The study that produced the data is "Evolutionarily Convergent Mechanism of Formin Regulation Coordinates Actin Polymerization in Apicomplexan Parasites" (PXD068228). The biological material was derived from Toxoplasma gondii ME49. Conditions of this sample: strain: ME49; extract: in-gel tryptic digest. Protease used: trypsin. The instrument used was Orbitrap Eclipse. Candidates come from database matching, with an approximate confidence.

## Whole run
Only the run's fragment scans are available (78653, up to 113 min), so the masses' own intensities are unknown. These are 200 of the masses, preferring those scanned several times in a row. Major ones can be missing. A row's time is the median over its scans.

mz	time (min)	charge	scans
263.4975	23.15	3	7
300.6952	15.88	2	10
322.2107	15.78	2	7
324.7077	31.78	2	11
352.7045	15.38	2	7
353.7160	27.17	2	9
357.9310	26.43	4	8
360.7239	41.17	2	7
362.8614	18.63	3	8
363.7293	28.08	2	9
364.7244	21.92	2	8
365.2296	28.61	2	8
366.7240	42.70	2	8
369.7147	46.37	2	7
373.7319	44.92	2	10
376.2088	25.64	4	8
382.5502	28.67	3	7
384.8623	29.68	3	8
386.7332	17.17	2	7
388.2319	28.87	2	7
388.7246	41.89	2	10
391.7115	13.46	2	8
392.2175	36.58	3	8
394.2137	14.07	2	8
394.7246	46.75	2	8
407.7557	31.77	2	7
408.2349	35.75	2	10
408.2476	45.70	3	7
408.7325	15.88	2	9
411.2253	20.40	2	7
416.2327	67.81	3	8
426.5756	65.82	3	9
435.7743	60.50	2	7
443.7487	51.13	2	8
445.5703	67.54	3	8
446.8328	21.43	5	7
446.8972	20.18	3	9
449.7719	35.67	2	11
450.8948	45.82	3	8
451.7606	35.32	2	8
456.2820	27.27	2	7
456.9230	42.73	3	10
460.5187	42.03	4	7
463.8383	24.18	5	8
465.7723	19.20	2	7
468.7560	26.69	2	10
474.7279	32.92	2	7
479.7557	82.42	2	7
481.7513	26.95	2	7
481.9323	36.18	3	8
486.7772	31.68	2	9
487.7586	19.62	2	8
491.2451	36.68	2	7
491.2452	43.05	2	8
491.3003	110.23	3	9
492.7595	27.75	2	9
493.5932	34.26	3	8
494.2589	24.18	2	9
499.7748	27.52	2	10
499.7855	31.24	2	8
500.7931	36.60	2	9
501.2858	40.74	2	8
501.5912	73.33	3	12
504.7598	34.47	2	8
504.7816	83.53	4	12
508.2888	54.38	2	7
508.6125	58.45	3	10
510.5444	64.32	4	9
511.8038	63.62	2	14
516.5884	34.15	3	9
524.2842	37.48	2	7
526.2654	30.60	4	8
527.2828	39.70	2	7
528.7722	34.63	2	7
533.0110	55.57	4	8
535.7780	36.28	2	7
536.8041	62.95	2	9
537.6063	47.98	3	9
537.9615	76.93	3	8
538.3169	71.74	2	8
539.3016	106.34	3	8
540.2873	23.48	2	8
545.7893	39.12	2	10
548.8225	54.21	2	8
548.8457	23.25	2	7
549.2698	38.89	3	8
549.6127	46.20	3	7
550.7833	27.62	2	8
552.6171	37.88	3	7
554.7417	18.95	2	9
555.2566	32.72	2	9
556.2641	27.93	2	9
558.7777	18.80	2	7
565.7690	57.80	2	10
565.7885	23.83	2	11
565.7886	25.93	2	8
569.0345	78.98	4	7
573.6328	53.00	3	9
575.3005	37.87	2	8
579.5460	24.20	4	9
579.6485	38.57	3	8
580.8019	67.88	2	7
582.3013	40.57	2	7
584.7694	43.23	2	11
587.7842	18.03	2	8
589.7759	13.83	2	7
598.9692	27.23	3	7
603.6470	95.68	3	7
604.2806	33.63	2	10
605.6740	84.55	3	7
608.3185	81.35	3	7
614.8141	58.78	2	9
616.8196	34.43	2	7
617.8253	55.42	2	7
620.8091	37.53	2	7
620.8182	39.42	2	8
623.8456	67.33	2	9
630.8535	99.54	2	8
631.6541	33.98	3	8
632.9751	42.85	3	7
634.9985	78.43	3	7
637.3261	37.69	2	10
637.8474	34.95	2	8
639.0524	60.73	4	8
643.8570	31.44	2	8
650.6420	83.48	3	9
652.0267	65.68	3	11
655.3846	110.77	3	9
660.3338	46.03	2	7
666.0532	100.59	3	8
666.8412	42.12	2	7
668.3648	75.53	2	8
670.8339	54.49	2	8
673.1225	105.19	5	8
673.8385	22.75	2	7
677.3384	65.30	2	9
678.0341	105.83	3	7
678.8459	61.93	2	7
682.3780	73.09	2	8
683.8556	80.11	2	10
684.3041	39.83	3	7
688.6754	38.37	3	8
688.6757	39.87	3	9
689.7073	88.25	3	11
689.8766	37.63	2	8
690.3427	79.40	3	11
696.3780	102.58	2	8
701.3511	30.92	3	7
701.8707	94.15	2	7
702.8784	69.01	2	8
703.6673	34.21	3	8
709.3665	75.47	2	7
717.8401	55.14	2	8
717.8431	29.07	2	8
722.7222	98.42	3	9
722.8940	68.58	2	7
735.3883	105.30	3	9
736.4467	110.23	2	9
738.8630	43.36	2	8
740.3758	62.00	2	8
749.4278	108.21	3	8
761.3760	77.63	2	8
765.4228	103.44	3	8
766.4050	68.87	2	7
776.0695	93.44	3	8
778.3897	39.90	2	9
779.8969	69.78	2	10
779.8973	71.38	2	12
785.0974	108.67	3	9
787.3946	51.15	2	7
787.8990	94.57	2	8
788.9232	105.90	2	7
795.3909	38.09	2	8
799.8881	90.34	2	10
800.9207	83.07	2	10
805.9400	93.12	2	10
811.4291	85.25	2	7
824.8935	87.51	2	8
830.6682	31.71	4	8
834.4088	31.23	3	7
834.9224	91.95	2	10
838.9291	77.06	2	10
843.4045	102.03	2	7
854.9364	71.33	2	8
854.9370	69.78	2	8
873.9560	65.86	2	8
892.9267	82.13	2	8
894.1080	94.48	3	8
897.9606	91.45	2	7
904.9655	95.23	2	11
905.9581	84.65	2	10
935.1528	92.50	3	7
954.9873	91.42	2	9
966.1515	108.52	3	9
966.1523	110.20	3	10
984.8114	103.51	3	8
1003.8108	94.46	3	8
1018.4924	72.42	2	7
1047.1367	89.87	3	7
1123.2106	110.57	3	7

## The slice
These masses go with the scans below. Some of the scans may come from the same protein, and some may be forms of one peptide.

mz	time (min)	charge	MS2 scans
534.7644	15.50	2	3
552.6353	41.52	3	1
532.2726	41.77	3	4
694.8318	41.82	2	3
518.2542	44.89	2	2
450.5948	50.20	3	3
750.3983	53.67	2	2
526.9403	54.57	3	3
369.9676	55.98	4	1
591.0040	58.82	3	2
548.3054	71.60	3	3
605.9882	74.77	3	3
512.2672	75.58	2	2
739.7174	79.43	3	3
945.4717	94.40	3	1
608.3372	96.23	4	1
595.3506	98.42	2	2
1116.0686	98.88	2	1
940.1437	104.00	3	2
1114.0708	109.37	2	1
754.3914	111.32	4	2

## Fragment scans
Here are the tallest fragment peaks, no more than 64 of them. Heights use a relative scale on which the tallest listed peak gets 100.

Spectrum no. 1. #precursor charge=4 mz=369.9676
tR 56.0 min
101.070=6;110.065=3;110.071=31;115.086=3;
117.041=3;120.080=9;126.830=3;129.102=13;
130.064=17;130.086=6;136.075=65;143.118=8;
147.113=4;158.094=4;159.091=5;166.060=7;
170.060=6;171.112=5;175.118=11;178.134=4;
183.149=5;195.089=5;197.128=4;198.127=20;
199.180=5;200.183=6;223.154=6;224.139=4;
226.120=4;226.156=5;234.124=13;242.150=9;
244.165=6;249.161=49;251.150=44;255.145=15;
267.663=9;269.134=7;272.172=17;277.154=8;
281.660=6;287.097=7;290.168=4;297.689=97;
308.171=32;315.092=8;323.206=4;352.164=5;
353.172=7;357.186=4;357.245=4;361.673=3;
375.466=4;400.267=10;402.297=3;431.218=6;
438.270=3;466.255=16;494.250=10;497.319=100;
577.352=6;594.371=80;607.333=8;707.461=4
Call: LHGWLYLPPKPR
Confidence: near certain, 99%
Other candidates: nothing close
Protein: Peptidase S15, putative (TGME49_218540, S8EN43)
Explained peaks:
| m/z | ion |
|---|---|
| 175.118 | y1 |
| 272.172 | y2 |
| 400.267 | y3 |
| 497.319 | y4 |
| 249.161 | y4^2 |
| 594.371 | y5 |
| 297.689 | y5^2 |
| 707.461 | y6 |
| 251.150 | b2 |
| 308.171 | b3 |
| 494.250 | b4 |
| 607.333 | b5 |
| 158.094 | y1-NH3 |
| 255.145 | y2-NH3 |
| 223.154 | a2 |
| 466.255 | a4 |
| 195.089 | internal HG |
| 226.156 | internal PK |
| 277.154 | internal LY |
| 323.206 | internal PPK |
| 110.071 | imm H |
| 136.075 | imm Y |
| 159.091 | imm W |

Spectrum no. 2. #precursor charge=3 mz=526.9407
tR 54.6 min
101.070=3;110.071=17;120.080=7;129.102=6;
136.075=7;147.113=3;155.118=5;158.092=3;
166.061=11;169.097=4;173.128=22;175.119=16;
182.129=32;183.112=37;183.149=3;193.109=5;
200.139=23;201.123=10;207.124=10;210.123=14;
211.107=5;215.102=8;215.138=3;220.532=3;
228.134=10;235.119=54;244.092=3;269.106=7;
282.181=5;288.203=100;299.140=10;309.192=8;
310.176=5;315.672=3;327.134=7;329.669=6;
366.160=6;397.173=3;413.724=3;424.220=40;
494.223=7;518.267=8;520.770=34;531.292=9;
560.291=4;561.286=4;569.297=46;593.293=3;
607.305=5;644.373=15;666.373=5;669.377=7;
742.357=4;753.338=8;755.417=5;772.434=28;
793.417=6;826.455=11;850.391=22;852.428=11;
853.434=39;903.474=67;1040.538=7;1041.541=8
Call: QVVDPHMQLQDIR
Confidence: near certain, 99%
Other candidates: nothing close
Protein: Peptidase S15, putative (TGME49_218540, S8EN43)
Explained peaks:
| m/z | ion |
|---|---|
| 175.119 | y1 |
| 288.203 | y2 |
| 531.292 | y4 |
| 644.373 | y5 |
| 772.434 | y6 |
| 903.474 | y7 |
| 1040.538 | y8 |
| 520.770 | y8^2 |
| 569.297 | y9^2 |
| 228.134 | b2 |
| 158.092 | y1-NH3 |
| 560.291 | y9-H2O^2 |
| 210.123 | b2-H2O |
| 211.107 | b2-NH3 |
| 309.192 | b3-H2O |
| 310.176 | b3-NH3 |
| 424.220 | b4-H2O |
| 329.669 | b6-H2O^2 |
| 101.070 | a1 |
| 200.139 | a2 |
| 207.124 | internal PH-CO |
| 215.102 | internal VD |
| 235.119 | internal PH |
| 244.092 | internal QD |
| 269.106 | internal HM |
| 366.160 | internal PHM |
| 607.305 | internal PHMQL |
| 110.071 | imm H |
| 1041.541 | y8 isotope |

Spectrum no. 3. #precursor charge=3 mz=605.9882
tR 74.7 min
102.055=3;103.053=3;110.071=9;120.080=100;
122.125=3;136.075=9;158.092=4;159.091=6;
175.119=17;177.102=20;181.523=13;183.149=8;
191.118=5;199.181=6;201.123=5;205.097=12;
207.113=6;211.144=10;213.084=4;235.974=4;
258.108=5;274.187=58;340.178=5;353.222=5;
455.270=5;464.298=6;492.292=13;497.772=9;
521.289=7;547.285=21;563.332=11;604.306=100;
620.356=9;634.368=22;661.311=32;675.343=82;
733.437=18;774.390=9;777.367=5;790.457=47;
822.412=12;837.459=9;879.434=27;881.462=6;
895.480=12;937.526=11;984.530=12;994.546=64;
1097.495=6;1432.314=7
Call: IGAHLAAVGFGFAGGTDVR
Confidence: near certain, 99%
Other candidates: nothing close
Protein: Transmembrane protein (TGME49_253370, S8GTD8)
Explained peaks:
| m/z | ion |
|---|---|
| 175.119 | y1 |
| 274.187 | y2 |
| 547.285 | y5 |
| 604.306 | y6 |
| 675.343 | y7 |
| 822.412 | y8 |
| 879.434 | y9 |
| 492.292 | b5 |
| 563.332 | b6 |
| 634.368 | b7 |
| 733.437 | b8 |
| 790.457 | b9 |
| 937.526 | b10 |
| 994.546 | b11 |
| 158.092 | y1-NH3 |
| 464.298 | a5 |
| 177.102 | internal GF-CO |
| 205.097 | internal GF |
| 110.071 | imm H |
| 120.080 | imm F |

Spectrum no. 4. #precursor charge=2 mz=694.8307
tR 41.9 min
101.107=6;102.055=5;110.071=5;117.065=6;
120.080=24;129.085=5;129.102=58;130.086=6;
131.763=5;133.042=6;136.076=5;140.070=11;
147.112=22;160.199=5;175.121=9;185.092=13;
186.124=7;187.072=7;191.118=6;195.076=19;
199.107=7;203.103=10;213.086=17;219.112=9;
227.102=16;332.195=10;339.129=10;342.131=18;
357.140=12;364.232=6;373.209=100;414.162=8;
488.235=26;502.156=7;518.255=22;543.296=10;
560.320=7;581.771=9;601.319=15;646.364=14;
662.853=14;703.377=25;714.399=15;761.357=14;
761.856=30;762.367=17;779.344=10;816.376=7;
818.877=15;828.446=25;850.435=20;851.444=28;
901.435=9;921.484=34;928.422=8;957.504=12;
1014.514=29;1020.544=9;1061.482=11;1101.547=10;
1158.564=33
Call: ETGSGENLLDPEK
Confidence: near certain, 99%
Other candidates: nothing close
Protein: Transmembrane protein (TGME49_253370, S8GTD8)
Explained peaks:
| m/z | ion |
|---|---|
| 147.112 | y1 |
| 373.209 | y3 |
| 488.235 | y4 |
| 601.319 | y5 |
| 714.399 | y6 |
| 828.446 | y7 |
| 957.504 | y8 |
| 1014.514 | y9 |
| 1101.547 | y10 |
| 1158.564 | y11 |
| 901.435 | b9 |
| 129.102 | y1-H2O |
| 130.086 | y1-NH3 |
| 213.086 | b2-H2O |
| 357.140 | b4-H2O |
| 414.162 | b5-H2O |
| 102.055 | a1 |
| 203.103 | a2 |
| 342.131 | internal DPE |
| 101.107 | imm K |

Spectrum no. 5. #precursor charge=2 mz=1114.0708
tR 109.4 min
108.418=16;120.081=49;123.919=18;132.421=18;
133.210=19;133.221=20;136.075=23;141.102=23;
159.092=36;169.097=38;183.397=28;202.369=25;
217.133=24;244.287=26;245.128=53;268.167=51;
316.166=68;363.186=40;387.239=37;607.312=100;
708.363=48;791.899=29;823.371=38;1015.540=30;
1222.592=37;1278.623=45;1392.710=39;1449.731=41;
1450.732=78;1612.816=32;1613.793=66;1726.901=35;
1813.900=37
Call: FPAVSLYGGIANTLDTPFTDK
Confidence: near certain, 99%
Other candidates: nothing close
Protein: Transmembrane protein (TGME49_253370, S8GTD8)
Explained peaks:
| m/z | ion |
|---|---|
| 363.186 | y3 |
| 607.312 | y5 |
| 708.363 | y6 |
| 823.371 | y7 |
| 1222.592 | y11 |
| 1392.710 | y13 |
| 1449.731 | y14 |
| 1612.816 | y15 |
| 245.128 | b2 |
| 316.166 | b3 |
| 217.133 | a2 |
| 141.102 | internal PA-CO |
| 169.097 | internal PA |
| 268.167 | internal PAV |
| 120.081 | imm F |
| 136.075 | imm Y |

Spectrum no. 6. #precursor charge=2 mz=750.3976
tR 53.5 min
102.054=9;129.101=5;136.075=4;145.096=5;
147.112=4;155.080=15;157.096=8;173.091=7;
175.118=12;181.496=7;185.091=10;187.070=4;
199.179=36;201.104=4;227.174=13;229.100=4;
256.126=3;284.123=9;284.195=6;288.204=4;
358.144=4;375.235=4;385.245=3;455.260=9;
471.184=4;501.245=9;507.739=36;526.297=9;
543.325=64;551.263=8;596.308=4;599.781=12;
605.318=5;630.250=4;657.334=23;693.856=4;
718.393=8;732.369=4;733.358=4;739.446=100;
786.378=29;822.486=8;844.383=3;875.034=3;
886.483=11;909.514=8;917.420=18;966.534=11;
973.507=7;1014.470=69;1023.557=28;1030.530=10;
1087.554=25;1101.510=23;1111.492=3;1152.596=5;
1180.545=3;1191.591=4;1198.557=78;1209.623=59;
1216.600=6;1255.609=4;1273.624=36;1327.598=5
Call: IIGEGGSM[Oxidation]PVPASLR
Confidence: near certain, 99%
Other candidates: nothing close
Protein: Transmembrane protein (TGME49_253370, S8GTD8)
Explained peaks:
| m/z | ion |
|---|---|
| 175.118 | y1 |
| 288.204 | y2 |
| 375.235 | y3 |
| 543.325 | y5 |
| 739.446 | y7 |
| 886.483 | y8 |
| 973.507 | y9 |
| 1030.530 | y10 |
| 1087.554 | y11 |
| 1216.600 | y12 |
| 1273.624 | y13 |
| 693.856 | y14^2 |
| 227.174 | b2 |
| 284.195 | b3 |
| 526.297 | y5-NH3 |
| 822.486 | y8-CH4SO |
| 909.514 | y9-CH4SO |
| 966.534 | y10-CH4SO |
| 1023.557 | y11-CH4SO |
| 1152.596 | y12-CH4SO |
| 1209.623 | y13-CH4SO |
| 1255.609 | y13-H2O |
| 596.308 | b7-H2O |
| 199.179 | a2 |
| 718.393 | prec-CH4SO^2 |
| 102.054 | imm E |
Apparently also in the isolation window: ATEPSPMEGVYYR, 2+, precursor 750.35. Ions: b2 173.091, y3 501.245, y5 657.334, y6 786.378, y7 917.420, y8 1014.470, y9 1101.510, y10 1198.557, y11 1327.598

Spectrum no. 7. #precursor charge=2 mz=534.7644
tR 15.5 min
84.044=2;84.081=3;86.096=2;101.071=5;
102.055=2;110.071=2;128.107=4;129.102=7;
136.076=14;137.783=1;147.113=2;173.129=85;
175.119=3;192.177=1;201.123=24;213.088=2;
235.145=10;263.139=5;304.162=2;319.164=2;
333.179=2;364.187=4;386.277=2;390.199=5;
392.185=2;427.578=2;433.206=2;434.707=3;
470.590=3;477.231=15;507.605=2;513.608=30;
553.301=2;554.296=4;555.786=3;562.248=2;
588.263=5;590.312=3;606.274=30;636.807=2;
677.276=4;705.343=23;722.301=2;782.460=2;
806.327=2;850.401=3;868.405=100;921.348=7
Call: TVYVESGGEK
Confidence: near certain, 99%
Other candidates: nothing close
Protein: Peptidase S15, putative (TGME49_218540, S8EN43)
Explained peaks:
| m/z | ion |
|---|---|
| 147.113 | y1 |
| 333.179 | y3 |
| 390.199 | y4 |
| 477.231 | y5 |
| 606.274 | y6 |
| 705.343 | y7 |
| 868.405 | y8 |
| 434.707 | y8^2 |
| 201.123 | b2 |
| 364.187 | b3 |
| 129.102 | y1-H2O |
| 588.263 | y6-H2O |
| 850.401 | y8-H2O |
| 173.129 | a2 |
| 235.145 | internal VY-CO |
| 263.139 | internal VY |
| 392.185 | internal YVE |
| 84.044 | imm E-H2O |
| 84.081 | imm K-NH3 |
| 102.055 | imm E |
| 136.076 | imm Y |
Apparently also in the isolation window: VKEEPVDEDEEER, 3+, precursor 534.91. Ions: y1 175.119, y2 304.162, y3 433.206, y4 562.248, y5 677.276, y7 921.348

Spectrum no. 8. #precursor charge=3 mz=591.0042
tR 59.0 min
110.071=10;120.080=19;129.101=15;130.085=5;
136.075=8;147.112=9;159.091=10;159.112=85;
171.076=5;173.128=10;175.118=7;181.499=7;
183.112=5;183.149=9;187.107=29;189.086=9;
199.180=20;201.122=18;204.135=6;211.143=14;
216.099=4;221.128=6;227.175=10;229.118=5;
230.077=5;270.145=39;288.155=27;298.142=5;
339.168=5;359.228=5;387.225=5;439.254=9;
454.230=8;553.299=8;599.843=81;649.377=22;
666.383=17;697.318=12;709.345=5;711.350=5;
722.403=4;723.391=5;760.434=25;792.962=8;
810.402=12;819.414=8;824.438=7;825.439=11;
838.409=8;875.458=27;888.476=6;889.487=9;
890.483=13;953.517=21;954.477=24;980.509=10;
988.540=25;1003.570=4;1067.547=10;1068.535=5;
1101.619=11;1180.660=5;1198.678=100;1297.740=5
Call: SVTSVVPLIDGQAQTKK
Confidence: near certain, 99%
Other candidates: nothing close
Protein: Peptidase S15, putative (TGME49_218540, S8EN43)
Explained peaks:
| m/z | ion |
|---|---|
| 147.112 | y1 |
| 760.434 | y7 |
| 875.458 | y8 |
| 988.540 | y9 |
| 1101.619 | y10 |
| 1198.678 | y11 |
| 599.843 | y11^2 |
| 1297.740 | y12 |
| 649.377 | y12^2 |
| 792.962 | y15^2 |
| 187.107 | b2 |
| 288.155 | b3 |
| 129.101 | y1-H2O |
| 130.085 | y1-NH3 |
| 359.228 | y3-NH3 |
| 1180.660 | y11-H2O |
| 270.145 | b3-H2O |
| 159.112 | a2 |
| 171.076 | internal TS-H2O |
| 173.128 | internal VT-CO |
| 183.112 | internal VT-H2O |
| 183.149 | internal PL-CO |
| 189.086 | internal TS |
| 199.180 | internal LI-CO |
| 201.122 | internal VT |
| 211.143 | internal PL |
| 227.175 | internal LI |
| 229.118 | internal ID |
| 387.225 | internal VTSV |
| 439.254 | internal PLID |

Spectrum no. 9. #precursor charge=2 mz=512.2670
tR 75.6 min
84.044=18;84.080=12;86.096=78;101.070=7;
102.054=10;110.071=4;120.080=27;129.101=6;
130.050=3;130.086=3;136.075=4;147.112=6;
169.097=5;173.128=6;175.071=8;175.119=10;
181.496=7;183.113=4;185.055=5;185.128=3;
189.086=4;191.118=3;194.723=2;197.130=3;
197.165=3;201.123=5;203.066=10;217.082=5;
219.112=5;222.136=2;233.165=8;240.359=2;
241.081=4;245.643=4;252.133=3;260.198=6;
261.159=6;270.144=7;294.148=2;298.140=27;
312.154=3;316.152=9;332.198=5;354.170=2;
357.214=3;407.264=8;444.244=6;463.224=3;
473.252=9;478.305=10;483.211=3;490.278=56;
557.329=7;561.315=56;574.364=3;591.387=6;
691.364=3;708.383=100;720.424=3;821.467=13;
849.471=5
Call: DSLFAPAFR
Confidence: near certain, 99%
Other candidates: nothing close
Protein: Transmembrane protein (TGME49_253370, S8GTD8)
Explained peaks:
| m/z | ion |
|---|---|
| 175.119 | y1 |
| 490.278 | y4 |
| 245.643 | y4^2 |
| 561.315 | y5 |
| 708.383 | y6 |
| 821.467 | y7 |
| 203.066 | b2 |
| 316.152 | b3 |
| 463.224 | b4 |
| 473.252 | y4-NH3 |
| 185.055 | b2-H2O |
| 298.140 | b3-H2O |
| 175.071 | a2 |
| 169.097 | internal AP |
| 173.128 | internal SL-CO |
| 183.113 | internal SL-H2O |
| 191.118 | internal FA-CO |
| 201.123 | internal SL |
| 219.112 | internal FA |
| 233.165 | internal LF-CO |
| 261.159 | internal LF |
| 332.198 | internal LFA |
| 86.096 | imm L/I |
| 120.080 | imm F |

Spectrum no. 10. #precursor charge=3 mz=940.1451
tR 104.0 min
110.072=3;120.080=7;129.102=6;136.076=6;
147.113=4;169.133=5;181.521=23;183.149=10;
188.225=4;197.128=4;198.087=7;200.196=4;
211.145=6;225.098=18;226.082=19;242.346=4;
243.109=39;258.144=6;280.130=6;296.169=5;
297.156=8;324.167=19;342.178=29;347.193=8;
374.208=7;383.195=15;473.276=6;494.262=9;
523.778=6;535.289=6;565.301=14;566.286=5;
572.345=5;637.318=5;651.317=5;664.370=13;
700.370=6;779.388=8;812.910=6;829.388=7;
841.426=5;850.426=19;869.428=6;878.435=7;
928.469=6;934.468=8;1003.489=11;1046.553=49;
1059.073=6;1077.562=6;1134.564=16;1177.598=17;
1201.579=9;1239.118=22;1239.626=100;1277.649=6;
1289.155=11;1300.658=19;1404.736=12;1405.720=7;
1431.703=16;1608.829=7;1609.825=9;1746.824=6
Call: QNVPIYVVC[Carbamidomethyl]HGFGAVMPVADVAFAEK
Confidence: near certain, 99%
Other candidates: nothing close
Protein: Peptidase S15, putative (TGME49_218540, S8EN43)
Explained peaks:
| m/z | ion |
|---|---|
| 147.113 | y1 |
| 347.193 | y3 |
| 494.262 | y4 |
| 565.301 | y5 |
| 664.370 | y6 |
| 779.388 | y7 |
| 850.426 | y8 |
| 1046.553 | y10 |
| 523.778 | y10^2 |
| 1177.598 | y11 |
| 1404.736 | y14 |
| 1608.829 | y16 |
| 1239.118 | y23^2 |
| 243.109 | b2 |
| 342.178 | b3 |
| 129.102 | y1-H2O |
| 258.144 | y2-H2O |
| 225.098 | b2-H2O |
| 226.082 | b2-NH3 |
| 324.167 | b3-H2O |
| 535.289 | b5-NH3 |
| 812.910 | b15-NH3^2 |
| 878.435 | b16-NH3^2 |
| 934.468 | prec-NH3^3 |
| 169.133 | internal VP-CO |
| 183.149 | internal PI-CO |
| 197.128 | internal VP |
| 211.145 | internal PI |
| 374.208 | internal PIY |
| 383.195 | internal PVAD |
| 473.276 | internal VPIY |
| 572.345 | internal PIYVV |
| 110.072 | imm H |
| 120.080 | imm F |
| 136.076 | imm Y |
| 1609.825 | y16 isotope |

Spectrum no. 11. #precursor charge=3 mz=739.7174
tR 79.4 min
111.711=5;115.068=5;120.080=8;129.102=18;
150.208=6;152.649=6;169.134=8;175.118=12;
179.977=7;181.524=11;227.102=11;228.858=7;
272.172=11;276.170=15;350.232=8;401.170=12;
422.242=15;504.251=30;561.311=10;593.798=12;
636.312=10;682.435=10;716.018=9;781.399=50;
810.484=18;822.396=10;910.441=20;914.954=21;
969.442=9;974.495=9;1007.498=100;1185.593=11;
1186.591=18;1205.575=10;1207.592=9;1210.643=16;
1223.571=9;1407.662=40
Call: FKLPPVQPSSEPEGYTVWR
Confidence: near certain, 99%
Other candidates: nothing close
Protein: Peptidase S15, putative (TGME49_218540, S8EN43)
Explained peaks:
| m/z | ion |
|---|---|
| 175.118 | y1 |
| 561.311 | y4 |
| 781.399 | y6 |
| 910.441 | y7 |
| 1007.498 | y8 |
| 504.251 | y8^2 |
| 1223.571 | y10 |
| 1407.662 | y12 |
| 914.954 | y16^2 |
| 276.170 | b2 |
| 682.435 | b6 |
| 810.484 | b7 |
| 1210.643 | b11 |
| 1205.575 | y10-H2O |
| 227.102 | internal EP |
| 422.242 | internal PPVQ |
| 120.080 | imm F |

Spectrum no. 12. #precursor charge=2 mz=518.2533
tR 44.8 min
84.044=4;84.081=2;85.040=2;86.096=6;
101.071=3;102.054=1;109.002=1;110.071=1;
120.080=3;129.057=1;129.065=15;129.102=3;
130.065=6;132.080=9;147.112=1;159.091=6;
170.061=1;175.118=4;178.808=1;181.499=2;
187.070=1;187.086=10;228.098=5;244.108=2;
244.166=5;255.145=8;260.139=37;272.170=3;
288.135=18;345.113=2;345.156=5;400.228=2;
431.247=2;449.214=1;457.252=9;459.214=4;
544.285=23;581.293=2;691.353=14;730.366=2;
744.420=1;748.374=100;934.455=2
Call: TWGFSGGAPR
Confidence: near certain, 99%
Other candidates: nothing close
Protein: Peptidase S15, putative (TGME49_218540, S8EN43)
Explained peaks:
| m/z | ion |
|---|---|
| 175.118 | y1 |
| 272.170 | y2 |
| 400.228 | y4 |
| 457.252 | y5 |
| 544.285 | y6 |
| 691.353 | y7 |
| 748.374 | y8 |
| 934.455 | y9 |
| 288.135 | b2 |
| 345.156 | b3 |
| 255.145 | y2-NH3 |
| 730.366 | y8-H2O |
| 459.214 | y9-NH3^2 |
| 260.139 | a2 |
| 101.071 | internal GA-CO |
| 129.065 | internal GA |
| 244.108 | internal WG |
| 120.080 | imm F |
| 159.091 | imm W |

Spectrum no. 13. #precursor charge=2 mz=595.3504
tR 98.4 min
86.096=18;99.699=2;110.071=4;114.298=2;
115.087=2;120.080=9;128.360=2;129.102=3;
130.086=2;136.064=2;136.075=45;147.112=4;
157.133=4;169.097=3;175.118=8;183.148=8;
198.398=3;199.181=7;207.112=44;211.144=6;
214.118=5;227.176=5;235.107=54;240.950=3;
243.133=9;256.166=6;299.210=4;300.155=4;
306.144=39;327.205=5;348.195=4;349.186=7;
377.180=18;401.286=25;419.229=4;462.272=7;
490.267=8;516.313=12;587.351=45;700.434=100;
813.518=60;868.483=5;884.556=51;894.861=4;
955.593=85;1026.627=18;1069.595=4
Call: YAAAILADLLR
Confidence: near certain, 99%
Other candidates: nothing close
Protein: Peptidase S15, putative (TGME49_218540, S8EN43)
Explained peaks:
| m/z | ion |
|---|---|
| 175.118 | y1 |
| 401.286 | y3 |
| 516.313 | y4 |
| 587.351 | y5 |
| 700.434 | y6 |
| 813.518 | y7 |
| 884.556 | y8 |
| 955.593 | y9 |
| 1026.627 | y10 |
| 235.107 | b2 |
| 306.144 | b3 |
| 377.180 | b4 |
| 490.267 | b5 |
| 207.112 | a2 |
| 349.186 | a4 |
| 462.272 | a5 |
| 199.181 | internal IL-CO |
| 214.118 | internal AAA |
| 227.176 | internal IL |
| 256.166 | internal AAI |
| 300.155 | internal LAD |
| 86.096 | imm L/I |
| 136.075 | imm Y |

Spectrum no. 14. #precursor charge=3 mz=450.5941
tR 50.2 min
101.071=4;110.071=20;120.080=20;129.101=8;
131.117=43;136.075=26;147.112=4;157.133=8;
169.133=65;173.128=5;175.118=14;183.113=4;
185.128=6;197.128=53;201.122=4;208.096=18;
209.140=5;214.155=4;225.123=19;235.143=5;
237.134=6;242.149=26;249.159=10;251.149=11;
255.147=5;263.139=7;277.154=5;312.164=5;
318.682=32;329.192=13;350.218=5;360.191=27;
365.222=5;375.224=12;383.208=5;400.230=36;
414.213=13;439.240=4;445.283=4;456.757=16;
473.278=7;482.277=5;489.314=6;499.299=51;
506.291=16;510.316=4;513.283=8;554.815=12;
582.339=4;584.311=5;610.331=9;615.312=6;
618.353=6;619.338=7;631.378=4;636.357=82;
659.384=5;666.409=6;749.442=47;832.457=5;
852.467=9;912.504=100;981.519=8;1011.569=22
Call: LQPVYLHVAGPR
Confidence: near certain, 99%
Other candidates: nothing close
Protein: Peptidase S15, putative (TGME49_218540, S8EN43)
Explained peaks:
| m/z | ion |
|---|---|
| 175.118 | y1 |
| 329.192 | y3 |
| 400.230 | y4 |
| 499.299 | y5 |
| 636.357 | y6 |
| 318.682 | y6^2 |
| 749.442 | y7 |
| 375.224 | y7^2 |
| 912.504 | y8 |
| 456.757 | y8^2 |
| 1011.569 | y9 |
| 506.291 | y9^2 |
| 554.815 | y10^2 |
| 242.149 | b2 |
| 255.147 | y2-NH3 |
| 312.164 | y3-NH3 |
| 383.208 | y4-NH3 |
| 482.277 | y5-NH3 |
| 610.331 | y11-NH3^2 |
| 225.123 | b2-NH3 |
| 584.311 | b5-NH3 |
| 214.155 | a2 |
| 169.133 | internal PV-CO |
| 197.128 | internal PV |
| 209.140 | internal HV-CO |
| 235.143 | internal VY-CO |
| 237.134 | internal HV |
| 249.159 | internal YL-CO |
| 251.149 | internal LH |
| 263.139 | internal VY |
| 277.154 | internal YL |
| 350.218 | internal LHV |
| 360.191 | internal PVY |
| 414.213 | internal YLH |
| 473.278 | internal PVYL |
| 513.283 | internal VYLH |
| 101.071 | imm Q |
| 110.071 | imm H |
| 136.075 | imm Y |

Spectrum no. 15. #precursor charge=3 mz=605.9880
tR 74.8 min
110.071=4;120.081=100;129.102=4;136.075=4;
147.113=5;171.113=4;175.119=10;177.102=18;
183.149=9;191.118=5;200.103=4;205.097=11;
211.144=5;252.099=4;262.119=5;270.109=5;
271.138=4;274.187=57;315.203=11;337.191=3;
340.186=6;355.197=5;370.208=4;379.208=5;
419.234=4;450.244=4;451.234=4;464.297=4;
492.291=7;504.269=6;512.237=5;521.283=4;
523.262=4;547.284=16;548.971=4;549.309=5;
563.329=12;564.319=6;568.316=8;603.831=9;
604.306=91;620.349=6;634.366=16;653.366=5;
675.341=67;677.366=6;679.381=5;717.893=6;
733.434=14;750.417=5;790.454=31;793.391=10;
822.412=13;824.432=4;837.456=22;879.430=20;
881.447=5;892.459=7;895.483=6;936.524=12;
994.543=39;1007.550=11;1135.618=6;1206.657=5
Same precursor as scan 3 and at about the same time. The peaks in common include scan 3's b11, y1, y2, y5, y6, y7, y8 and y9.
Call: IGAHLAAVGFGFAGGTDVR
Confidence: near certain, 99%
Other candidates: nothing close
Protein: Transmembrane protein (TGME49_253370, S8GTD8)
Explained peaks:
| m/z | ion |
|---|---|
| 175.119 | y1 |
| 274.187 | y2 |
| 547.284 | y5 |
| 604.306 | y6 |
| 675.341 | y7 |
| 822.412 | y8 |
| 879.430 | y9 |
| 171.113 | b2 |
| 379.208 | b4 |
| 492.291 | b5 |
| 563.329 | b6 |
| 634.366 | b7 |
| 733.434 | b8 |
| 790.454 | b9 |
| 994.543 | b11 |
| 464.297 | a5 |
| 177.102 | internal GF-CO |
| 205.097 | internal GF |
| 262.119 | internal GFG |
| 110.071 | imm H |
| 120.081 | imm F |

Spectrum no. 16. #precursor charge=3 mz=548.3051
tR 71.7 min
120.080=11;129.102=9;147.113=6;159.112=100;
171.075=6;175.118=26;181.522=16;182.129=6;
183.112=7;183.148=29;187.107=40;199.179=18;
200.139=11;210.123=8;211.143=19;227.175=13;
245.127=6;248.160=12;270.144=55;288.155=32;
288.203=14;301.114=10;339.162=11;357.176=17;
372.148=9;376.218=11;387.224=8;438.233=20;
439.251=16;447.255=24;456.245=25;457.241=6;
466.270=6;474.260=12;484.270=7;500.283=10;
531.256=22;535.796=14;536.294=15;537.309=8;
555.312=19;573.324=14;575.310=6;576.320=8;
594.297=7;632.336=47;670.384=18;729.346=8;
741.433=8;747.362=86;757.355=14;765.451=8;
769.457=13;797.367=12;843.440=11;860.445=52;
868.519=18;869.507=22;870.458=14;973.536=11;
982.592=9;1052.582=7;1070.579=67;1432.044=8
Relative to scan 8, the neutral mass is about 128.10 Da lighter. Shared peaks include scan 8's b2, b3 and y1. Moved by the same mass: scan 8's y7 to 632.336 (y6 here), y8 to 747.362 (y7 here), y9 to 860.445 (y8 here), y10 to 973.536 (y9 here), y11 to 1070.579 (y10 here).
Call: SVTSVVPLIDGQAQTK
Confidence: near certain, 99%
Other candidates: nothing close
Protein: Peptidase S15, putative (TGME49_218540, S8EN43)
Explained peaks:
| m/z | ion |
|---|---|
| 147.113 | y1 |
| 248.160 | y2 |
| 376.218 | y3 |
| 447.255 | y4 |
| 575.310 | y5 |
| 632.336 | y6 |
| 747.362 | y7 |
| 860.445 | y8 |
| 973.536 | y9 |
| 1070.579 | y10 |
| 535.796 | y10^2 |
| 187.107 | b2 |
| 288.155 | b3 |
| 474.260 | b5 |
| 573.324 | b6 |
| 129.102 | y1-H2O |
| 729.346 | y7-H2O |
| 1052.582 | y10-H2O |
| 576.320 | y11-H2O^2 |
| 270.144 | b3-H2O |
| 357.176 | b4-H2O |
| 456.245 | b5-H2O |
| 555.312 | b6-H2O |
| 765.451 | b8-H2O |
| 159.112 | a2 |
| 183.148 | internal PL-CO |
| 199.179 | internal LI-CO |
| 211.143 | internal PL |
| 227.175 | internal LI |
| 301.114 | internal DGQ |
| 372.148 | internal DGQA |
| 387.224 | internal VTSV |
| 439.251 | internal PLID |
| 536.294 | y10^2 isotope |

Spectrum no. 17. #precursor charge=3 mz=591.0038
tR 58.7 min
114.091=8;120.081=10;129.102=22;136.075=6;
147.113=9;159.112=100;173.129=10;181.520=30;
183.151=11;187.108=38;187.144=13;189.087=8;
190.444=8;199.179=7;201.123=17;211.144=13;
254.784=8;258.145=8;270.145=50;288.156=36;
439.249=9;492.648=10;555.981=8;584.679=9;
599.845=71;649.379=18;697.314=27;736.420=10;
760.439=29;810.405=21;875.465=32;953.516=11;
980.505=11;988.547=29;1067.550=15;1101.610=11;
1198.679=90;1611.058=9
Same precursor as scan 8 and at about the same time. Shared peaks include scan 8's b3, y1, y7, y8, y9, y11, y11^2 and y12^2.
Call: SVTSVVPLIDGQAQTKK
Confidence: near certain, 99%
Other candidates: nothing close
Protein: Peptidase S15, putative (TGME49_218540, S8EN43)
Explained peaks:
| m/z | ion |
|---|---|
| 147.113 | y1 |
| 760.439 | y7 |
| 875.465 | y8 |
| 988.547 | y9 |
| 1198.679 | y11 |
| 599.845 | y11^2 |
| 649.379 | y12^2 |
| 187.108 | b2 |
| 288.156 | b3 |
| 129.102 | y1-H2O |
| 270.145 | b3-H2O |
| 159.112 | a2 |
| 173.129 | internal VT-CO |
| 183.151 | internal PL-CO |
| 189.087 | internal TS |
| 201.123 | internal VT |
| 211.144 | internal PL |

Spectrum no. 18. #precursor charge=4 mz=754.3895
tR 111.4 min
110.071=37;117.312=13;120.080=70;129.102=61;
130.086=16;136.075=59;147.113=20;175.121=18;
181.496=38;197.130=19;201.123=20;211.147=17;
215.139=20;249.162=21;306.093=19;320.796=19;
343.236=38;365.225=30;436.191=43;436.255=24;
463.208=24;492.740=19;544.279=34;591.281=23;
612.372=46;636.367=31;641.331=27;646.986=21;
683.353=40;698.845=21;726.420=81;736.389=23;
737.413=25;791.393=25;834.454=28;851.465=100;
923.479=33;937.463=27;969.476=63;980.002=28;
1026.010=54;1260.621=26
Call: M[Oxidation]PVNHFEIYLSPHLQDLINTTVAFAK
Confidence: near certain, 99%
Other candidates: nothing close
Protein: Peptidase S15, putative (TGME49_218540, S8EN43)
Explained peaks:
| m/z | ion |
|---|---|
| 147.113 | y1 |
| 365.225 | y3 |
| 436.255 | y4 |
| 636.367 | y6 |
| 737.413 | y7 |
| 851.465 | y8 |
| 834.454 | y15^2 |
| 436.191 | b7^2 |
| 492.740 | b8^2 |
| 1260.621 | b10 |
| 791.393 | b13^2 |
| 969.476 | b16^2 |
| 1026.010 | b17^2 |
| 129.102 | y1-H2O |
| 130.086 | y1-NH3 |
| 201.123 | y2-NH3 |
| 197.130 | internal PV |
| 110.071 | imm H |
| 120.080 | imm F |
| 136.075 | imm Y |

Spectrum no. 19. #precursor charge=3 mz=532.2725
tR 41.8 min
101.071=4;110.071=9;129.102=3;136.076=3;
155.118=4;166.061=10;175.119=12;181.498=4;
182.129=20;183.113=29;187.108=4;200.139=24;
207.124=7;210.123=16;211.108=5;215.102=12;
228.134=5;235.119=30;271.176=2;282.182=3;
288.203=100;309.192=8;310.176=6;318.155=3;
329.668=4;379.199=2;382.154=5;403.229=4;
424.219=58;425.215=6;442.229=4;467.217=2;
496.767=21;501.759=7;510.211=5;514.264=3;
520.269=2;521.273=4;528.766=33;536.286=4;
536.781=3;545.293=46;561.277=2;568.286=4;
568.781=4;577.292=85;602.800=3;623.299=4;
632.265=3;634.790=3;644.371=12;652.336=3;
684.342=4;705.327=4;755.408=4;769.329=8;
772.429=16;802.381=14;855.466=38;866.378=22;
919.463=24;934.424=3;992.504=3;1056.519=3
Against scan 2, this peptide measures about 16.00 Da heavier. Shared peaks include that scan's b2, y1, y2, y5 and y6. Moved by the same mass, divided by the ion's charge: scan 2's y7 to 919.463, y8 to 1056.519, y8^2 to 528.766, y9^2 to 577.292.
Call: QVVDPHM[Oxidation]QLQDIR
Confidence: near certain, 99%
Other candidates: nothing close
Protein: Peptidase S15, putative (TGME49_218540, S8EN43)
Explained peaks:
| m/z | ion |
|---|---|
| 175.119 | y1 |
| 288.203 | y2 |
| 403.229 | y3 |
| 644.371 | y5 |
| 772.429 | y6 |
| 919.463 | y7 |
| 1056.519 | y8 |
| 528.766 | y8^2 |
| 577.292 | y9^2 |
| 684.342 | y11^2 |
| 228.134 | b2 |
| 442.229 | b4 |
| 271.176 | y2-NH3 |
| 514.264 | y4-NH3 |
| 755.408 | y6-NH3 |
| 855.466 | y7-CH4SO |
| 496.767 | y8-CH4SO^2 |
| 545.293 | y9-CH4SO^2 |
| 568.286 | y9-H2O^2 |
| 568.781 | y9-NH3^2 |
| 652.336 | y11-CH4SO^2 |
| 210.123 | b2-H2O |
| 211.108 | b2-NH3 |
| 309.192 | b3-H2O |
| 310.176 | b3-NH3 |
| 424.219 | b4-H2O |
| 521.273 | b5-H2O |
| 329.668 | b6-H2O^2 |
| 467.217 | b8-H2O^2 |
| 101.071 | a1 |
| 200.139 | a2 |
| 187.108 | internal VD-CO |
| 207.124 | internal PH-CO |
| 215.102 | internal VD |
| 235.119 | internal PH |
| 382.154 | internal PHM[Oxidation] |
| 510.211 | internal PHM[Oxidation]Q |
| 623.299 | internal PHM[Oxidation]QL |
| 110.071 | imm H |

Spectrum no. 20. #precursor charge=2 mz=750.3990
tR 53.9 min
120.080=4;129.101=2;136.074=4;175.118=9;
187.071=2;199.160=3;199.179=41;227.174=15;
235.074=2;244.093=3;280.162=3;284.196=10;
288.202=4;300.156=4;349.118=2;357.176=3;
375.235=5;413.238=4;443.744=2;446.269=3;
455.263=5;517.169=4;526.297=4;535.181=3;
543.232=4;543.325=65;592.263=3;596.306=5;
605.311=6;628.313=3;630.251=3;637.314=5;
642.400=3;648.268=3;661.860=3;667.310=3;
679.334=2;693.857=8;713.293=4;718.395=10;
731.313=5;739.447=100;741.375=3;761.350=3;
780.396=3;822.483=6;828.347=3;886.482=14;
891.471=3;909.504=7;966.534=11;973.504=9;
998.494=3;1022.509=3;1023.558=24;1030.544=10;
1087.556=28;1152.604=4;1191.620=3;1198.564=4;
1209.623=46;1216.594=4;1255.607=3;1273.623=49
Same precursor as scan 6 and at about the same time. Shared peaks include scan 6's y7, y8, y9, y10, y11, y12, y13 and y14^2.
Call: IIGEGGSM[Oxidation]PVPASLR
Confidence: near certain, 99%
Other candidates: nothing close
Protein: Transmembrane protein (TGME49_253370, S8GTD8)
Explained peaks:
| m/z | ion |
|---|---|
| 175.118 | y1 |
| 288.202 | y2 |
| 375.235 | y3 |
| 446.269 | y4 |
| 543.325 | y5 |
| 642.400 | y6 |
| 739.447 | y7 |
| 886.482 | y8 |
| 443.744 | y8^2 |
| 973.504 | y9 |
| 1030.544 | y10 |
| 1087.556 | y11 |
| 1216.594 | y12 |
| 1273.623 | y13 |
| 637.314 | y13^2 |
| 693.857 | y14^2 |
| 227.174 | b2 |
| 284.196 | b3 |
| 413.238 | b4 |
| 761.350 | b8 |
| 526.297 | y5-NH3 |
| 822.483 | y8-CH4SO |
| 966.534 | y10-CH4SO |
| 1023.558 | y11-CH4SO |
| 1152.604 | y12-CH4SO |
| 1209.623 | y13-CH4SO |
| 1255.607 | y13-H2O |
| 605.311 | y13-CH4SO^2 |
| 628.313 | y13-H2O^2 |
| 661.860 | y14-CH4SO^2 |
| 596.306 | b7-H2O |
| 199.179 | a2 |
| 718.395 | prec-CH4SO^2 |
| 187.071 | internal GE |
| 235.074 | internal SM[Oxidation] |
| 244.093 | internal GEG |
| 300.156 | internal IGE |
| 349.118 | internal GGSM[Oxidation] |
| 357.176 | internal IGEG |

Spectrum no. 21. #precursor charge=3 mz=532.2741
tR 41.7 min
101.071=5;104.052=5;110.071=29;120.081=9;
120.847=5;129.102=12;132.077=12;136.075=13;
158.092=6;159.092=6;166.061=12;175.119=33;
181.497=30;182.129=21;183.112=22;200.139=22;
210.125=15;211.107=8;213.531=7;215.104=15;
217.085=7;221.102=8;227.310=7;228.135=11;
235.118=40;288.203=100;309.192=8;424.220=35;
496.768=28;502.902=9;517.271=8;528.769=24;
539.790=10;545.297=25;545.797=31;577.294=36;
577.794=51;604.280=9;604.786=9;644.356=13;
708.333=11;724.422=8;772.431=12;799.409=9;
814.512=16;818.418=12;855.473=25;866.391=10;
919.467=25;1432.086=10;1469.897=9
Same precursor as scan 19 and at about the same time. Shared peaks include that scan's b2, y1, y2, y6, y7, y8^2 and y9^2.
Call: QVVDPHM[Oxidation]QLQDIR
Confidence: near certain, 99%
Other candidates: nothing close
Protein: Peptidase S15, putative (TGME49_218540, S8EN43)
Explained peaks:
| m/z | ion |
|---|---|
| 175.119 | y1 |
| 288.203 | y2 |
| 772.431 | y6 |
| 919.467 | y7 |
| 528.769 | y8^2 |
| 577.294 | y9^2 |
| 228.135 | b2 |
| 158.092 | y1-NH3 |
| 855.473 | y7-CH4SO |
| 496.768 | y8-CH4SO^2 |
| 545.297 | y9-CH4SO^2 |
| 210.125 | b2-H2O |
| 211.107 | b2-NH3 |
| 309.192 | b3-H2O |
| 424.220 | b4-H2O |
| 101.071 | a1 |
| 200.139 | a2 |
| 215.104 | internal VD |
| 235.118 | internal PH |
| 104.052 | imm M |
| 110.071 | imm H |
| 545.797 | y9-CH4SO^2 isotope |
| 577.794 | y9^2 isotope |

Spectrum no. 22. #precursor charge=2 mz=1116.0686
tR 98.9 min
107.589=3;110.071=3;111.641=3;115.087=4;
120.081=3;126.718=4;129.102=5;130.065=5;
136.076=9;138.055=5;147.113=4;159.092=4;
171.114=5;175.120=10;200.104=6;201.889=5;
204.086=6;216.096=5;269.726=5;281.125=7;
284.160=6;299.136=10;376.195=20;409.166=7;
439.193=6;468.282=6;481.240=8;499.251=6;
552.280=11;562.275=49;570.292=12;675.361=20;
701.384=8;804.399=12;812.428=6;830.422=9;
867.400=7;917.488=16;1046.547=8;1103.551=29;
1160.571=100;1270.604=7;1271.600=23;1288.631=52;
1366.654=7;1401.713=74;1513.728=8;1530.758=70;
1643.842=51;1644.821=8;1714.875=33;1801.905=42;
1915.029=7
Call: GASTLSALELQGGELEIWSNR
Confidence: near certain, 99%
Other candidates: nothing close
Protein: Peptidase S15, putative (TGME49_218540, S8EN43)
Explained peaks:
| m/z | ion |
|---|---|
| 175.120 | y1 |
| 376.195 | y3 |
| 562.275 | y4 |
| 675.361 | y5 |
| 804.399 | y6 |
| 917.488 | y7 |
| 1103.551 | y9 |
| 1160.571 | y10 |
| 1288.631 | y11 |
| 1401.713 | y12 |
| 1530.758 | y13 |
| 1643.842 | y14 |
| 1714.875 | y15 |
| 1801.905 | y16 |
| 216.096 | b3 |
| 701.384 | b8 |
| 830.422 | b9 |
| 1270.604 | y11-H2O |
| 1271.600 | y11-NH3 |
| 1513.728 | y13-NH3 |
| 299.136 | b4-H2O |
| 499.251 | b6-H2O |
| 570.292 | b7-H2O |
| 159.092 | imm W |

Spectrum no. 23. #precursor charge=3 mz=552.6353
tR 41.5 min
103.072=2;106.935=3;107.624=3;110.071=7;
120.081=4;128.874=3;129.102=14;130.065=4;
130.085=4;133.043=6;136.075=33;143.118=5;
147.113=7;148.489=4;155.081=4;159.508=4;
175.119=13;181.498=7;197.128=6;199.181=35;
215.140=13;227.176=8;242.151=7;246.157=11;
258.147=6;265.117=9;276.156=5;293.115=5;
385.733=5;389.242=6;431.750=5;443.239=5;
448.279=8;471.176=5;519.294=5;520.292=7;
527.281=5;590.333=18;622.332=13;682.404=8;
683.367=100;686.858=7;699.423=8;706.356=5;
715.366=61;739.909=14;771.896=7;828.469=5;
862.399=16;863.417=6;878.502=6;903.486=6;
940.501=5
Relative to scan 20, this peptide measures about 156.10 Da heavier. Recurring here: that scan's b2 and y1. Moved by the same mass, divided by the ion's charge: that scan's y5 to 699.423 (y6 here), y13^2 to 715.366 (y14^2 here), y14^2 to 771.896 (y15^2 here).
Call: IIGEGGSM[Oxidation]PVPASLRR
Confidence: near certain, 99%
Other candidates: nothing close
Protein: Transmembrane protein (TGME49_253370, S8GTD8)
Explained peaks:
| m/z | ion |
|---|---|
| 175.119 | y1 |
| 699.423 | y6 |
| 448.279 | y8^2 |
| 622.332 | y12^2 |
| 686.858 | y13^2 |
| 715.366 | y14^2 |
| 771.896 | y15^2 |
| 227.176 | b2 |
| 527.281 | b6 |
| 682.404 | y6-NH3 |
| 590.333 | y12-CH4SO^2 |
| 683.367 | y14-CH4SO^2 |
| 706.356 | y14-H2O^2 |
| 739.909 | y15-CH4SO^2 |
| 199.181 | a2 |

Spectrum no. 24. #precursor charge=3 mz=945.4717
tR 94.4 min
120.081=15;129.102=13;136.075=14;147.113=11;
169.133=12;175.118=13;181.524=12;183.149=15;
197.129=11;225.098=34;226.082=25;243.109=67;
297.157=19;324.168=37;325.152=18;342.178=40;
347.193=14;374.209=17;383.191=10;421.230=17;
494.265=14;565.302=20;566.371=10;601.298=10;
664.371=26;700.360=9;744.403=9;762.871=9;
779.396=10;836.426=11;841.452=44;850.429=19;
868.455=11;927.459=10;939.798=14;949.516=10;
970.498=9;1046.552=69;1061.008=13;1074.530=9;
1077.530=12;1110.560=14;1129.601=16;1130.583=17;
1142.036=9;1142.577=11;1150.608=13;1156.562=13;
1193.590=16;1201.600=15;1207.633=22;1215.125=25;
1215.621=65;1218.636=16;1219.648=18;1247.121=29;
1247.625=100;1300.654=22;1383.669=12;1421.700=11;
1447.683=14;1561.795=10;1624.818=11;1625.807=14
Against scan 10, this peptide measures about 15.98 Da heavier. Shared peaks include scan 10's y1, y3, y4, y5, y6, y7, y8 and y10. Shifted by that mass, divided by the ion's charge: scan 10's y11 to 1193.590, y16 to 1624.818, y23^2 to 1247.121.
Call: QNVPIYVVC[Carbamidomethyl]HGFGAVM[Oxidation]PVADVAFAEK
Confidence: near certain, 99%
Other candidates: nothing close
Protein: Peptidase S15, putative (TGME49_218540, S8EN43)
Explained peaks:
| m/z | ion |
|---|---|
| 147.113 | y1 |
| 347.193 | y3 |
| 494.265 | y4 |
| 565.302 | y5 |
| 664.371 | y6 |
| 779.396 | y7 |
| 850.429 | y8 |
| 949.516 | y9 |
| 1046.552 | y10 |
| 1193.590 | y11 |
| 1624.818 | y16 |
| 1142.036 | y21^2 |
| 1247.121 | y23^2 |
| 243.109 | b2 |
| 342.178 | b3 |
| 129.102 | y1-H2O |
| 1215.125 | y23-CH4SO^2 |
| 225.098 | b2-H2O |
| 226.082 | b2-NH3 |
| 324.168 | b3-H2O |
| 325.152 | b3-NH3 |
| 762.871 | b14-H2O^2 |
| 1077.530 | b20-NH3^2 |
| 939.798 | prec-NH3^3 |
| 169.133 | internal VP-CO |
| 197.129 | internal VP |
| 374.209 | internal PIY |
| 383.191 | internal PVAD |
| 120.081 | imm F |
| 136.075 | imm Y |
| 1215.621 | y23-CH4SO^2 isotope |

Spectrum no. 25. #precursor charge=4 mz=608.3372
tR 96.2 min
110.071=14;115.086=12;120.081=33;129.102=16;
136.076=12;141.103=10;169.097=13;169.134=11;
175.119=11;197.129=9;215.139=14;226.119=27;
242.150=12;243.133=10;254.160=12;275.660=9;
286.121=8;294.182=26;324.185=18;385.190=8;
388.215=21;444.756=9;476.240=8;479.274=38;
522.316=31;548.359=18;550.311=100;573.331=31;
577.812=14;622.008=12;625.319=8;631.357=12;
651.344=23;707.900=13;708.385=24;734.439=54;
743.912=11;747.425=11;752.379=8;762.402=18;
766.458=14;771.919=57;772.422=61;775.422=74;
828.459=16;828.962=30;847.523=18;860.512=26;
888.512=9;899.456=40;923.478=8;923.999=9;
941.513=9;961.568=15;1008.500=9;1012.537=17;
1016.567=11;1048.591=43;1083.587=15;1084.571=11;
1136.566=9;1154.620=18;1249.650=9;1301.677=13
Call: RPPQAPQIGALFAALHMSHIFK
Confidence: near certain, 99%
Other candidates: nothing close
Protein: Transmembrane protein (TGME49_253370, S8GTD8)
Explained peaks:
| m/z | ion |
|---|---|
| 294.182 | y2 |
| 631.357 | y5 |
| 762.402 | y6 |
| 899.456 | y7 |
| 1012.537 | y8 |
| 1083.587 | y9 |
| 1154.620 | y10 |
| 577.812 | y10^2 |
| 1301.677 | y11 |
| 651.344 | y11^2 |
| 707.900 | y12^2 |
| 771.919 | y14^2 |
| 828.459 | y15^2 |
| 254.160 | b2 |
| 479.274 | b4 |
| 550.311 | b5 |
| 275.660 | b5^2 |
| 324.185 | b6^2 |
| 775.422 | b7 |
| 388.215 | b7^2 |
| 888.512 | b8 |
| 444.756 | b8^2 |
| 1016.567 | b10 |
| 129.102 | y1-H2O |
| 522.316 | a5 |
| 747.425 | a7 |
| 860.512 | a8 |
| 141.103 | internal AP-CO |
| 169.097 | internal AP |
| 226.119 | internal PQ |
| 242.150 | internal QI |
| 110.071 | imm H |
| 120.081 | imm F |
| 772.422 | y14^2 isotope |
| 828.962 | y15^2 isotope |

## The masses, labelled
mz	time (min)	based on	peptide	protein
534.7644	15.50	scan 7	TVYVESGGEK	Peptidase S15, putative (S8EN43)
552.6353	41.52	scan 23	IIGEGGSM[Oxidation]PVPASLRR	Transmembrane protein (S8GTD8)
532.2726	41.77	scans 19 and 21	QVVDPHM[Oxidation]QLQDIR	Peptidase S15, putative (S8EN43)
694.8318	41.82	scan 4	ETGSGENLLDPEK	Transmembrane protein (S8GTD8)
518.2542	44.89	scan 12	TWGFSGGAPR	Peptidase S15, putative (S8EN43)
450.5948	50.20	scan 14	LQPVYLHVAGPR	Peptidase S15, putative (S8EN43)
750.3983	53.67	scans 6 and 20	IIGEGGSM[Oxidation]PVPASLR	Transmembrane protein (S8GTD8)
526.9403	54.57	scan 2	QVVDPHMQLQDIR	Peptidase S15, putative (S8EN43)
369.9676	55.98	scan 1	LHGWLYLPPKPR	Peptidase S15, putative (S8EN43)
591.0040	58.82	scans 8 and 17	SVTSVVPLIDGQAQTKK	Peptidase S15, putative (S8EN43)
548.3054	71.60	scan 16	SVTSVVPLIDGQAQTK	Peptidase S15, putative (S8EN43)
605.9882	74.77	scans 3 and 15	IGAHLAAVGFGFAGGTDVR	Transmembrane protein (S8GTD8)
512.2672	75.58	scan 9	DSLFAPAFR	Transmembrane protein (S8GTD8)
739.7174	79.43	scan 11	FKLPPVQPSSEPEGYTVWR	Peptidase S15, putative (S8EN43)
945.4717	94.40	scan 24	QNVPIYVVC[Carbamidomethyl]HGFGAVM[Oxidation]PVADVAFAEK	Peptidase S15, putative (S8EN43)
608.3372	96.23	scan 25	RPPQAPQIGALFAALHMSHIFK	Transmembrane protein (S8GTD8)
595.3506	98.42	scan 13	YAAAILADLLR	Peptidase S15, putative (S8EN43)
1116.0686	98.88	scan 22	GASTLSALELQGGELEIWSNR	Peptidase S15, putative (S8EN43)
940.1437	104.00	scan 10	QNVPIYVVC[Carbamidomethyl]HGFGAVMPVADVAFAEK	Peptidase S15, putative (S8EN43)
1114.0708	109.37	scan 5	FPAVSLYGGIANTLDTPFTDK	Transmembrane protein (S8GTD8)
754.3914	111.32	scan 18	M[Oxidation]PVNHFEIYLSPHLQDLINTTVAFAK	Peptidase S15, putative (S8EN43)

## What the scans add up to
- Scans 1, 2, 7, 8, 10, 11, 12, 13, 14, 16, 17, 18, 19, 21, 22 and 24: 12 peptides of Peptidase S15, putative (TGME49_218540, S8EN43). These scans cover residues 32-50, 62-109, 124-146, 199-215, 228-238, 245-277 and 365-390 of its 412 residues.
- Scans 3, 4, 5, 6, 9, 15, 20, 23 and 25: 7 peptides of Transmembrane protein (TGME49_253370, S8GTD8). These scans cover residues 1537-1557, 1589-1610, 1644-1671 and 1730-1758 of its 1981 residues.